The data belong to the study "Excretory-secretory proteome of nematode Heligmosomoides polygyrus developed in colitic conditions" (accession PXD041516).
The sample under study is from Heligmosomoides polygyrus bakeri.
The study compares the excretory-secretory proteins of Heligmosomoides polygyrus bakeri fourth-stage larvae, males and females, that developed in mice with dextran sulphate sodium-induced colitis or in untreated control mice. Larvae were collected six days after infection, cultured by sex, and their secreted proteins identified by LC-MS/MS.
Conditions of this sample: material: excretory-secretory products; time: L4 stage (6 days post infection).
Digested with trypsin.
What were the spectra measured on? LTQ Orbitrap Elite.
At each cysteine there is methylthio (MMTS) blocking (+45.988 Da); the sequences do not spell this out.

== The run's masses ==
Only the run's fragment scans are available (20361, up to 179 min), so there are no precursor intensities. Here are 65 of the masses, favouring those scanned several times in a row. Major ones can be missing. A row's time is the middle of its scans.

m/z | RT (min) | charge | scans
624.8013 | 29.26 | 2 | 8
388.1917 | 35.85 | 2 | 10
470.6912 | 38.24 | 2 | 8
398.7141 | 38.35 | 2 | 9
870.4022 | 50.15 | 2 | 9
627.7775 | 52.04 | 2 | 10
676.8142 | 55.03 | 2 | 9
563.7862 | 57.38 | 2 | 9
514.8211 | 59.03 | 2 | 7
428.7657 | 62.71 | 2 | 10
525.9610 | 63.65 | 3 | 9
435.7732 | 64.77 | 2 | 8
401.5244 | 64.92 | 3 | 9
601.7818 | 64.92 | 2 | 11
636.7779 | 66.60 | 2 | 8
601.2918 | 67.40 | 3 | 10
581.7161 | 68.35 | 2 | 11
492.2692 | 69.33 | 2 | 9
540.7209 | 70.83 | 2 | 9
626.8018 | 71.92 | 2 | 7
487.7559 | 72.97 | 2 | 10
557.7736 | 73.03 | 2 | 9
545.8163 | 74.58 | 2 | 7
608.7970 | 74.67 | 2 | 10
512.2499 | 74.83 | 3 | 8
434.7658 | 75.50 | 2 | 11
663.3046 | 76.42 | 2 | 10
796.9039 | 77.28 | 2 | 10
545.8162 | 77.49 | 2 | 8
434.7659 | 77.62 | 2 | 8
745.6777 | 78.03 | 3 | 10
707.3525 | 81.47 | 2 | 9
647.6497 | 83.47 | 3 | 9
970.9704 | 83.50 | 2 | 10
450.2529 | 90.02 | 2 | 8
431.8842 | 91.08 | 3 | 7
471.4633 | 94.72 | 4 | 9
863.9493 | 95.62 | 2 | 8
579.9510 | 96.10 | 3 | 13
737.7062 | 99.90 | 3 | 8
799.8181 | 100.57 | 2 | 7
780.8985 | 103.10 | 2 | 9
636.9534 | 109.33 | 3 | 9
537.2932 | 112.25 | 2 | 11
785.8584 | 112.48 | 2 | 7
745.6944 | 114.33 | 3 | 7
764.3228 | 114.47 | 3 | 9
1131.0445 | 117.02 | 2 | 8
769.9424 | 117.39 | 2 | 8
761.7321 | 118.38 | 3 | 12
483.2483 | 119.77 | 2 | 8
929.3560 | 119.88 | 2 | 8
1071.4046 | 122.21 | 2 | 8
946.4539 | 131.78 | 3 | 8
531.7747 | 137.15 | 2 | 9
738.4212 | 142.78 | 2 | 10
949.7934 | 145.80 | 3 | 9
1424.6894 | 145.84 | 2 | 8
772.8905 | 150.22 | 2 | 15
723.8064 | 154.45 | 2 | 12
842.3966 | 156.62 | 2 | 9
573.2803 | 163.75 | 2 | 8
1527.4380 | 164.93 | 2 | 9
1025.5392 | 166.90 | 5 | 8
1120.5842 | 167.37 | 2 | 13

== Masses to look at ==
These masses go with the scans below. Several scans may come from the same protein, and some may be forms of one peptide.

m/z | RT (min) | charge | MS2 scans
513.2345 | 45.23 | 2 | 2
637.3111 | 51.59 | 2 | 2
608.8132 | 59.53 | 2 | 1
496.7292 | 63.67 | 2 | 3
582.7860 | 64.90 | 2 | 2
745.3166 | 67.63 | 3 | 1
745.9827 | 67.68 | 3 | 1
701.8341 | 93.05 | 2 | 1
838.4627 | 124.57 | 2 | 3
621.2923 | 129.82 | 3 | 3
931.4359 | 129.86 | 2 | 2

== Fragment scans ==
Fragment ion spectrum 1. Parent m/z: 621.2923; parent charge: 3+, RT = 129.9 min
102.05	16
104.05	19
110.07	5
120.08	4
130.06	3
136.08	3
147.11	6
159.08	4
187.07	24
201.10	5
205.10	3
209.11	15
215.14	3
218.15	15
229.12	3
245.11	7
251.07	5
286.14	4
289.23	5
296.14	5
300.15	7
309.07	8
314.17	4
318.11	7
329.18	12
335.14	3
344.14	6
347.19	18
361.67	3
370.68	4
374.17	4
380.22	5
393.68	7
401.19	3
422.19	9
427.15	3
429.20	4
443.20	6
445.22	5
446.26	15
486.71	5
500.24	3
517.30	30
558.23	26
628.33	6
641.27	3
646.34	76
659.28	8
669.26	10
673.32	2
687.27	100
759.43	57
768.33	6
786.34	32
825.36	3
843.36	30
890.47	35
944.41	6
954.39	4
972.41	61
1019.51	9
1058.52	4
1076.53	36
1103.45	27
Ions assigned:
147.11	y1 +K
218.15	y2 +A
347.19	y3 +E
446.26	y4 +V
517.30	y5 +A
646.34	y6 +E
759.43	y7 +I
380.22	y7(2+)
890.47	y8 +M
1019.51	y9 +E
1076.53	y10 +G
209.11	b2 +HA
296.14	b3 +S
443.20	b4 +F
558.23	b5 +D
687.27	b6 +E
344.14	b6(2+)
786.34	b7 +V
393.68	b7(2+)
843.36	b8 +G
422.19	b8(2+)
972.41	b9 +E
486.71	b9(2+)
1103.45	b10 +M
329.18	y3-H2O
628.33	y6-H2O
1058.52	y10-H2O
669.26	b6-H2O
335.14	b6-H2O(2+)
768.33	b7-H2O
825.36	b8-H2O
954.39	b9-H2O
659.28	a6
944.41	a9
187.07	int(GE)
286.14	int(EVG)
300.15	int(EAV)
318.11	int(GEM)
374.17	int(EMI)
429.20	int(EAVE)
102.05	immonium E
104.05	immonium M
110.07	immonium H
120.08	immonium F
Peptide: HASFDEVGEMIEAVEAK
Confidence: 99%
From: Uncharacterized protein (HPBE_LOCUS10477, A0A183FRK5)

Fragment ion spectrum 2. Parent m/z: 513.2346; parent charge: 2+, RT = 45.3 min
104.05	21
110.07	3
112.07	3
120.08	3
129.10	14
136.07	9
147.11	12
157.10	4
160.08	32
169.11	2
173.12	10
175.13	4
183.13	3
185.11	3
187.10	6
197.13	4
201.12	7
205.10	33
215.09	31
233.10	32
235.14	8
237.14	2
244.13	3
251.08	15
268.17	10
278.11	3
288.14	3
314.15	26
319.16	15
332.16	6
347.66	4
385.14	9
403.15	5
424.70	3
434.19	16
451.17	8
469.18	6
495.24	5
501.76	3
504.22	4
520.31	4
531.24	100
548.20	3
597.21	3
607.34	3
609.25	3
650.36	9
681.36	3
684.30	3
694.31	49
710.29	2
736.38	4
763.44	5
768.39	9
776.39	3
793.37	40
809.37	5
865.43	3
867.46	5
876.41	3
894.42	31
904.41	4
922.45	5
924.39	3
Ions assigned:
147.11	y1 +K
319.16	y3 +GD
434.19	y4 +N(+0.98)
531.24	y5 +P
694.31	y6 +Y
347.66	y6(2+)
793.37	y7 +V
894.42	y8 +T
233.10	b2 +MT
332.16	b3 +V
129.10	y1-H2O
244.13	y2-H2O
876.41	y8-H2O
215.09	b2-H2O
314.15	b3-H2O
205.10	a2
201.12	int(TV)
385.14	int(PN(+0.98)GD)
104.05	immonium M
136.07	immonium Y
Peptide: MTVYPN(+0.98)GDK
Confidence: 99%
From: Lipocln_cytosolic_FA-bd_dom domain-containing protein (HPBE_LOCUS2294, A0A183F801)

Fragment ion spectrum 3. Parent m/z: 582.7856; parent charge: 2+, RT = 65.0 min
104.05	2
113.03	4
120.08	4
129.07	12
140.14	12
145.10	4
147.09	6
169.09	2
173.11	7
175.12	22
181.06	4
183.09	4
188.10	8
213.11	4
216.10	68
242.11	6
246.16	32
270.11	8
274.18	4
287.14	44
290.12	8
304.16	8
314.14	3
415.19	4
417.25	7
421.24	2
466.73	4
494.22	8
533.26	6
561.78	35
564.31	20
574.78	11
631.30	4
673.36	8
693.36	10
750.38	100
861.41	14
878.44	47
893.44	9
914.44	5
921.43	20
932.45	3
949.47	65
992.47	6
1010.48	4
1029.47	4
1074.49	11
Ions assigned:
175.12	y1 +R
417.25	y3 +EL
564.31	y4 +F
693.36	y5 +E
750.38	y6 +G
878.44	y7 +Q
949.47	y8 +A
216.10	b2 +TN
287.14	b3 +A
415.19	b4 +Q
861.41	y7-NH3
932.45	y8-NH3
466.73	y8-NH3(2+)
270.11	b3-NH3
188.10	a2
314.14	int(NAQ)
120.08	immonium F
Peptide: TNAQGEFELR
Confidence: 99%
From: Transthyretin-like family protein (HPBE_LOCUS4367, A0A183FDM9)

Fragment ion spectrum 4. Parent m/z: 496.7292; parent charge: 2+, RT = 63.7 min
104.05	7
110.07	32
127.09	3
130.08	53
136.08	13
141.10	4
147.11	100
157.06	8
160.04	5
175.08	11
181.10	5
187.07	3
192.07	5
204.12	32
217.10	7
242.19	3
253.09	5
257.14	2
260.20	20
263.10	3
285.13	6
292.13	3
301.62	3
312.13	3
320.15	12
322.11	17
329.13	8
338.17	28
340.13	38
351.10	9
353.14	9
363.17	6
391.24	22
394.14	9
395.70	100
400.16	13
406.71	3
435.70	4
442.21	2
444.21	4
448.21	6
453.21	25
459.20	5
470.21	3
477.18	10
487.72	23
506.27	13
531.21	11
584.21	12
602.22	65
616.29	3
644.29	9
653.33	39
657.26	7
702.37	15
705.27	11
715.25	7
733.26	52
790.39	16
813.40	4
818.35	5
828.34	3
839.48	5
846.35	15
Ions assigned:
260.20	y2 +LK
391.24	y3 +M
506.27	y4 +D
653.33	y5 +F
790.39	y6 +H
395.70	y6(2+)
453.21	y7(2+) +D
340.13	b3 +SDH
602.22	b5 +FD
733.26	b6 +M
846.35	b7 +L
130.08	y1-NH3
242.19	y2-H2O
444.21	y7-H2O(2+)
322.11	b3-H2O
584.21	b5-H2O
715.25	b6-H2O
312.13	a3
705.27	a6
818.35	a7
487.72	precursor-H2O(2+)
253.09	int(DH)
257.14	int(HF-CO)
263.10	int(FD)
285.13	int(HF)
394.14	int(FDM)
400.16	int(DHF)
104.05	immonium M
110.07	immonium H
Peptide: SDHFDMLK
Confidence: 99%
From: Lipocln_cytosolic_FA-bd_dom domain-containing protein (HPBE_LOCUS2294, A0A183F801)

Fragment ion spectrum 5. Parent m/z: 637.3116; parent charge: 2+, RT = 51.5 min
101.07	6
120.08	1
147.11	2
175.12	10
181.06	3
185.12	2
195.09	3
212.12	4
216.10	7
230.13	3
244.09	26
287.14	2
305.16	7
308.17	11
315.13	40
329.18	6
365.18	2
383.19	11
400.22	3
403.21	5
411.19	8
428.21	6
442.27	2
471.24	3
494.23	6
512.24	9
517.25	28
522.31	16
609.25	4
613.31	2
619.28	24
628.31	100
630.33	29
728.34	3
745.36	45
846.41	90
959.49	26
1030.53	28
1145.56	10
Ions assigned: -
Peptide: none found

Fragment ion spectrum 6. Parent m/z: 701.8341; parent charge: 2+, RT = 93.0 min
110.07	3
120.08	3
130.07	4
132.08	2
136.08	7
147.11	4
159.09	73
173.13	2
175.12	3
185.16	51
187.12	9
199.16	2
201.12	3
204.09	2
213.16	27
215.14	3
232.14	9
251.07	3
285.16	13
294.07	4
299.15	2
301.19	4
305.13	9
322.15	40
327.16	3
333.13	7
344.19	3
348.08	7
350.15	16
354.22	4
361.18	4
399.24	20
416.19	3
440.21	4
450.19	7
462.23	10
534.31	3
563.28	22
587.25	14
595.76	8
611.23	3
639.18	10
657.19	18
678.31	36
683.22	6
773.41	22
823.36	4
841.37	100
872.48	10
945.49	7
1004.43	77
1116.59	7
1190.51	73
Ions assigned:
175.12	y1 +R
232.14	y2 +G
361.18	y3 +E
462.23	y4 +T
563.28	y5 +T
678.31	y6 +D
841.37	y7 +Y
1004.43	y8 +Y
1190.51	y9 +W
595.76	y9(2+)
213.16	b2 +LV
399.24	b3 +W
823.36	y7-H2O
587.25	y9-NH3(2+)
185.16	a2
322.15	int(WY-CO)
350.15	int(WY)
136.08	immonium Y
159.09	immonium W
Peptide: LVWYYDTTEGR
Confidence: 99%
From: Kunitz/Bovine pancreatic trypsin inhibitor domain protein (HPBE_LOCUS19695, A0A3P8C4N6)
Probable co-eluting peptide: ANVMLVPEDATIK, 2+, precursor 700.88. Ions: b3 285.16, b4 416.19, y7 773.41, y8 872.48, y10 1116.59

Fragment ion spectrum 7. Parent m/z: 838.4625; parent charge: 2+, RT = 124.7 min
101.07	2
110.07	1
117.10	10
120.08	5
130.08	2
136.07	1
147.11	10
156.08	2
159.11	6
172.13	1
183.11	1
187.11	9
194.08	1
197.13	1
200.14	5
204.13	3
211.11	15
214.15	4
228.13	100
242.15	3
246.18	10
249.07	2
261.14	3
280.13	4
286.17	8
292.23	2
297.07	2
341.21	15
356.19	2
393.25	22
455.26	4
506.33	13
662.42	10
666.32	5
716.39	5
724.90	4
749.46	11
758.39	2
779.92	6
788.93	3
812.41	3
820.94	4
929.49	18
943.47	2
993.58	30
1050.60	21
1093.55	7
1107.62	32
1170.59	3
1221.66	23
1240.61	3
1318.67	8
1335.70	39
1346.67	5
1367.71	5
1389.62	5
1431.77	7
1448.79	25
Ions assigned:
147.11	y1 +K
246.18	y2 +V
393.25	y3 +F
506.33	y4 +I
662.42	y6 +GV
749.46	y7 +S
993.58	y9 +PF
1050.60	y10 +G
1107.62	y11 +G
1221.66	y12 +N
1335.70	y13 +N
1448.79	y14 +I
724.90	y14(2+)
788.93	y15(2+) +Q
228.13	b2 +VQ
341.21	b3 +I
455.26	b4 +N
1170.59	b12
1318.67	y13-NH3
1431.77	y14-NH3
779.92	y15-H2O(2+)
211.11	b2-NH3
666.32	b7-NH3
200.14	a2
242.15	int(QI)
356.19	int(QIN)
101.07	immonium Q
120.08	immonium F
Peptide: VQINNGGPFSGVIFVK
Confidence: 99%
From: ZP domain-containing protein (HPBE_LOCUS6193, A0A3P7Y3L6)

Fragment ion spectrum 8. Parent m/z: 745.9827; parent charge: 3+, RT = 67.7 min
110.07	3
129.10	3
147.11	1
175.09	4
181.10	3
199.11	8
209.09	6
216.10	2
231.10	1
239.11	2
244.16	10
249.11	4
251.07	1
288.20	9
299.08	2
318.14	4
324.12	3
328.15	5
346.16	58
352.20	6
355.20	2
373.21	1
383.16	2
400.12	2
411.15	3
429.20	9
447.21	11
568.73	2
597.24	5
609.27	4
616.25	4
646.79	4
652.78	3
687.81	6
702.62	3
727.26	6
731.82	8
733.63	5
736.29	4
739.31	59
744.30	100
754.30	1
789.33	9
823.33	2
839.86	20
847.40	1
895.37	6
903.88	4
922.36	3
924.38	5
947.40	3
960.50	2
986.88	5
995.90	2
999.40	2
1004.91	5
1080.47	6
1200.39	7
Ions assigned:
147.11	y1 +K
244.16	y2 +P
373.21	y3 +E
823.33	y7
924.38	y8 +T
1080.47	y10 +GV
609.27	y11(2+) +H
652.78	y12(2+) +S
731.82	y14(2+) +SA
789.33	y15(2+) +D
839.86	y16(2+) +T
903.88	y17(2+) +Q
947.40	y18(2+) +S
1004.91	y19(2+) +D
702.62	y20(3+) +P
129.10	y1-H2O
355.20	y3-H2O
895.37	y17-NH3(2+)
209.09	b2-NH3
324.12	b3-NH3
411.15	b4-NH3
754.30	b7-H2O
999.40	b10-H2O
568.73	b11-H2O(2+)
597.24	b12-H2O(2+)
922.36	b18-H2O(2+)
986.88	b19-H2O(2+)
739.31	precursor-H2O(3+)
110.07	immonium H
Peptide: QPDSQTDSASHGVTSVCDEPK as its M+2 isotope
Confidence: 99%
From: Kunitz/Bovine pancreatic trypsin inhibitor domain protein (HPBE_LOCUS19695, A0A3P8C4N6)

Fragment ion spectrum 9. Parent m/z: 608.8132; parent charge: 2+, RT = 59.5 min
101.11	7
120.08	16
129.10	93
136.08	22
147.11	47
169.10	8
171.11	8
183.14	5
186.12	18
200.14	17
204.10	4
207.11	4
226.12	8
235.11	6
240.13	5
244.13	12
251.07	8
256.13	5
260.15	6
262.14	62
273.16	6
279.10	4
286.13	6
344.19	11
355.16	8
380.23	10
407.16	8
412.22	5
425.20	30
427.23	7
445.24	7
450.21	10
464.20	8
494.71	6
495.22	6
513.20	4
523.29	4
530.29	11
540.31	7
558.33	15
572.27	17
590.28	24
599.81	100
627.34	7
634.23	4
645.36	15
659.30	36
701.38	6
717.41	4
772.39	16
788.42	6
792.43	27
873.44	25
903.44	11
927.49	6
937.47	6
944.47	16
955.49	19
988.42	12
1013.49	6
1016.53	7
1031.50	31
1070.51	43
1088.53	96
Ions assigned:
147.11	y1 +K
262.14	y2 +D
425.20	y3 +Y
572.27	y4 +F
659.30	y5 +S
772.39	y6 +I
873.44	y7 +T
944.47	y8 +A
1031.50	y9 +S
1088.53	y10 +G
273.16	b3 +KGS
344.19	b4 +A
445.24	b5 +T
558.33	b6 +I
645.36	b7 +S
792.43	b8 +F
955.49	b9 +Y
1070.51	b10 +D
129.10	y1-H2O
244.13	y2-H2O
1013.49	y9-H2O
169.10	b2-NH3
256.13	b3-NH3
427.23	b5-H2O
540.31	b6-H2O
627.34	b7-H2O
937.47	b9-H2O
101.11	a1
927.49	a9
599.81	precursor-H2O(2+)
207.11	int(SF-CO)
235.11	int(SF)
279.10	int(YD)
120.08	immonium F
136.08	immonium Y
Peptide: KGSATISFYDK
Confidence: 99%
From: Lipocln_cytosolic_FA-bd_dom domain-containing protein (HPBE_LOCUS2294, A0A183F801)

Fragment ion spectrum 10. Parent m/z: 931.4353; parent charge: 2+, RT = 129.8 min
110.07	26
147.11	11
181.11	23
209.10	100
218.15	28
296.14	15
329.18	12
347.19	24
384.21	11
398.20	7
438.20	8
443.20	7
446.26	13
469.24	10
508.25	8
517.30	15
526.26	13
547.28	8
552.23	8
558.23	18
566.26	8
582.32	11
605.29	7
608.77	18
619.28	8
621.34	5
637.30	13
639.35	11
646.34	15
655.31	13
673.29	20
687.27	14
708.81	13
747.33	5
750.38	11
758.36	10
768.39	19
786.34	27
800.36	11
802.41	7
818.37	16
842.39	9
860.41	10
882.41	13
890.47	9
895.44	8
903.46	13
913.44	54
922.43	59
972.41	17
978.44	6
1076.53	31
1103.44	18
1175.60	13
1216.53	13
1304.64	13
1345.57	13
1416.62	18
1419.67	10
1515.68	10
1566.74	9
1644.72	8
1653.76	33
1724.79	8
The same neutral mass as scan 1, in a different charge state and at about the same time. Recurring here: that scan's y1, y2, y3, y4, y5, y6, y8 and y10.
Ions assigned:
147.11	y1 +K
218.15	y2 +A
347.19	y3 +E
446.26	y4 +V
517.30	y5 +A
646.34	y6 +E
890.47	y8 +MI
1076.53	y10 +GE
1175.60	y11 +V
1304.64	y12 +E
1419.67	y13 +D
1566.74	y14 +F
1653.76	y15 +S
1724.79	y16 +A
209.10	b2 +HA
296.14	b3 +S
443.20	b4 +F
558.23	b5 +D
687.27	b6 +E
786.34	b7 +V
972.41	b9 +GE
1103.44	b10 +M
552.23	b10(2+)
1216.53	b11 +I
608.77	b11(2+)
1345.57	b12 +E
673.29	b12(2+)
1416.62	b13 +A
708.81	b13(2+)
1515.68	b14 +V
1644.72	b15 +E
329.18	y3-H2O
181.11	a2
922.43	precursor-H2O(2+)
110.07	immonium H
Peptide: HASFDEVGEMIEAVEAK
Confidence: 99%
From: Uncharacterized protein (HPBE_LOCUS10477, A0A183FRK5)

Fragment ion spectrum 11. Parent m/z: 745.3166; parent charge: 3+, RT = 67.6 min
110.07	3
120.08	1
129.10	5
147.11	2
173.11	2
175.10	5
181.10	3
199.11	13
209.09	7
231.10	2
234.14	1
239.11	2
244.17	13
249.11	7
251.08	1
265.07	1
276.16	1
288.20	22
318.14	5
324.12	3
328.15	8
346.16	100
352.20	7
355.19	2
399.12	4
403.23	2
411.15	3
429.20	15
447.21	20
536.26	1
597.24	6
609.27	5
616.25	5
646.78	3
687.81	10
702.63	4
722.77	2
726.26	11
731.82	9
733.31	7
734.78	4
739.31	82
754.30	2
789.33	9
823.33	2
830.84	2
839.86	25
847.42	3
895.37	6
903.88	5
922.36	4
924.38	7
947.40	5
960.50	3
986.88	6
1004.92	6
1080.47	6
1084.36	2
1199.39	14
Ions assigned:
147.11	y1 +K
244.17	y2 +P
823.33	y7
924.38	y8 +T
1080.47	y10 +GV
609.27	y11(2+) +H
731.82	y14(2+) +SAS
789.33	y15(2+) +D
839.86	y16(2+) +T
903.88	y17(2+) +Q
947.40	y18(2+) +S
1004.92	y19(2+) +D
702.63	y20(3+) +P
129.10	y1-H2O
830.84	y16-H2O(2+)
895.37	y17-NH3(2+)
209.09	b2-NH3
324.12	b3-NH3
411.15	b4-NH3
754.30	b7-H2O
597.24	b12-H2O(2+)
646.78	b13-H2O(2+)
922.36	b18-H2O(2+)
986.88	b19-H2O(2+)
739.31	precursor-H2O(3+)
110.07	immonium H
Peptide: QPDSQTDSASHGVTSVCDEPK
Confidence: 99%
From: Kunitz/Bovine pancreatic trypsin inhibitor domain protein (HPBE_LOCUS19695, A0A3P8C4N6)

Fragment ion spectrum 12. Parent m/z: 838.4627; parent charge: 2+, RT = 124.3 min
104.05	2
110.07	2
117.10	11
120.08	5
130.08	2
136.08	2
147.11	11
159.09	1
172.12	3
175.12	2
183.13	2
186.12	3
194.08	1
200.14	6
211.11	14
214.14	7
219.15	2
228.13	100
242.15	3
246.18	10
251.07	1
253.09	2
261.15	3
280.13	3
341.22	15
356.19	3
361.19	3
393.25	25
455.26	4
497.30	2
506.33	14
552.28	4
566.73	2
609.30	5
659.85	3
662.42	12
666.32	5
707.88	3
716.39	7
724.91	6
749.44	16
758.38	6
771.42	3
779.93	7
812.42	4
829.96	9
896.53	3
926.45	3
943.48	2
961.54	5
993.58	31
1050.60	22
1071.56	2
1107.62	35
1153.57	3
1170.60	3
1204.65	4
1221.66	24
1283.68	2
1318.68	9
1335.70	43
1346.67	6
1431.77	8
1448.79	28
The same precursor as scan 7 and at about the same time. Shared peaks include scan 7's y6, y9, y10, y11, y12, y13, y14 and y14(2+).
Ions assigned:
147.11	y1 +K
246.18	y2 +V
393.25	y3 +F
506.33	y4 +I
662.42	y6 +GV
896.53	y8 +FS
993.58	y9 +P
497.30	y9(2+)
1050.60	y10 +G
1107.62	y11 +G
1221.66	y12 +N
1335.70	y13 +N
1448.79	y14 +I
724.91	y14(2+)
228.13	b2 +VQ
341.22	b3 +I
455.26	b4 +N
1170.60	b12
1283.68	b13 +I
1204.65	y12-NH3
1318.68	y13-NH3
659.85	y13-NH3(2+)
1431.77	y14-NH3
716.39	y14-NH3(2+)
779.93	y15-H2O(2+)
211.11	b2-NH3
552.28	b5-NH3
609.30	b6-NH3
666.32	b7-NH3
1153.57	b12-NH3
200.14	a2
829.96	precursor-NH3(2+)
242.15	int(QI)
356.19	int(QIN)
120.08	immonium F
Peptide: VQINNGGPFSGVIFVK
Confidence: 99%
From: ZP domain-containing protein (HPBE_LOCUS6193, A0A3P7Y3L6)

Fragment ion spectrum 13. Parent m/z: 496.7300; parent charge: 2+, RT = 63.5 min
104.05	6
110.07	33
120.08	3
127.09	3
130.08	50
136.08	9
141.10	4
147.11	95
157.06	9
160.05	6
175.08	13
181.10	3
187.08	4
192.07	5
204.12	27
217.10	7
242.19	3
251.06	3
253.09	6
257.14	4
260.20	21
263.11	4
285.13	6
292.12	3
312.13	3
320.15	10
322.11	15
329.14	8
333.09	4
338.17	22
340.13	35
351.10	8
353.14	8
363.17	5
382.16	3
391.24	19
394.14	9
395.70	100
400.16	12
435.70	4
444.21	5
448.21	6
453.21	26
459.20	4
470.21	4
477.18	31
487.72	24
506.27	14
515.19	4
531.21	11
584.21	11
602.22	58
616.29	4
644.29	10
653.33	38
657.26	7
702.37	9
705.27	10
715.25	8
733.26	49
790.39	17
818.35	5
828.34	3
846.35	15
The same precursor as scan 4 and at about the same time. The peaks in common include that scan's b7, y2, y3, y4, y5, y6, y6(2+) and y7(2+).
Ions assigned:
260.20	y2 +LK
391.24	y3 +M
506.27	y4 +D
653.33	y5 +F
790.39	y6 +H
395.70	y6(2+)
453.21	y7(2+) +D
340.13	b3 +SDH
602.22	b5 +FD
733.26	b6 +M
846.35	b7 +L
130.08	y1-NH3
242.19	y2-H2O
444.21	y7-H2O(2+)
322.11	b3-H2O
584.21	b5-H2O
715.25	b6-H2O
828.34	b7-H2O
312.13	a3
705.27	a6
818.35	a7
487.72	precursor-H2O(2+)
253.09	int(DH)
257.14	int(HF-CO)
285.13	int(HF)
394.14	int(FDM)
400.16	int(DHF)
104.05	immonium M
110.07	immonium H
120.08	immonium F
Peptide: SDHFDMLK
Confidence: 99%
From: Lipocln_cytosolic_FA-bd_dom domain-containing protein (HPBE_LOCUS2294, A0A183F801)

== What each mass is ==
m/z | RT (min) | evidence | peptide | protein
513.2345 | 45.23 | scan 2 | MTVYPN(+0.98)GDK | Lipocln_cytosolic_FA-bd_dom domain-containing protein (A0A183F801)
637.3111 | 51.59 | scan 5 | no label | -
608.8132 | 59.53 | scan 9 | KGSATISFYDK | Lipocln_cytosolic_FA-bd_dom domain-containing protein (A0A183F801)
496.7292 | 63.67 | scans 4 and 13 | SDHFDMLK | Lipocln_cytosolic_FA-bd_dom domain-containing protein (A0A183F801)
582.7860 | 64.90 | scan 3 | TNAQGEFELR | Transthyretin-like family protein (A0A183FDM9)
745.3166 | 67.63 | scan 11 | QPDSQTDSASHGVTSVCDEPK | Kunitz/Bovine pancreatic trypsin inhibitor domain protein (A0A3P8C4N6)
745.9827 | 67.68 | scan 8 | QPDSQTDSASHGVTSVCDEPK as its M+2 isotope | Kunitz/Bovine pancreatic trypsin inhibitor domain protein (A0A3P8C4N6)
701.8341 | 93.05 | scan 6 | LVWYYDTTEGR | Kunitz/Bovine pancreatic trypsin inhibitor domain protein (A0A3P8C4N6)
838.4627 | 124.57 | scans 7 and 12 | VQINNGGPFSGVIFVK | ZP domain-containing protein (A0A3P7Y3L6)
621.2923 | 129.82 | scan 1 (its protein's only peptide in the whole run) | HASFDEVGEMIEAVEAK | Uncharacterized protein (A0A183FRK5) (rests on one peptide)
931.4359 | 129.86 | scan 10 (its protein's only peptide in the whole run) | HASFDEVGEMIEAVEAK | Uncharacterized protein (A0A183FRK5) (rests on one peptide)

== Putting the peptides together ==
- Scans 2, 4, 9 and 13: 3 peptides of Lipocln_cytosolic_FA-bd_dom domain-containing protein (HPBE_LOCUS2294, A0A183F801). These scans cover residues 15-25 and 52-68 of its 101 residues.
- Scans 6, 8 and 11: 2 peptides of Kunitz/Bovine pancreatic trypsin inhibitor domain protein (HPBE_LOCUS19695, A0A3P8C4N6). These scans cover residues 403-413 and 728-748 of its 1117 residues.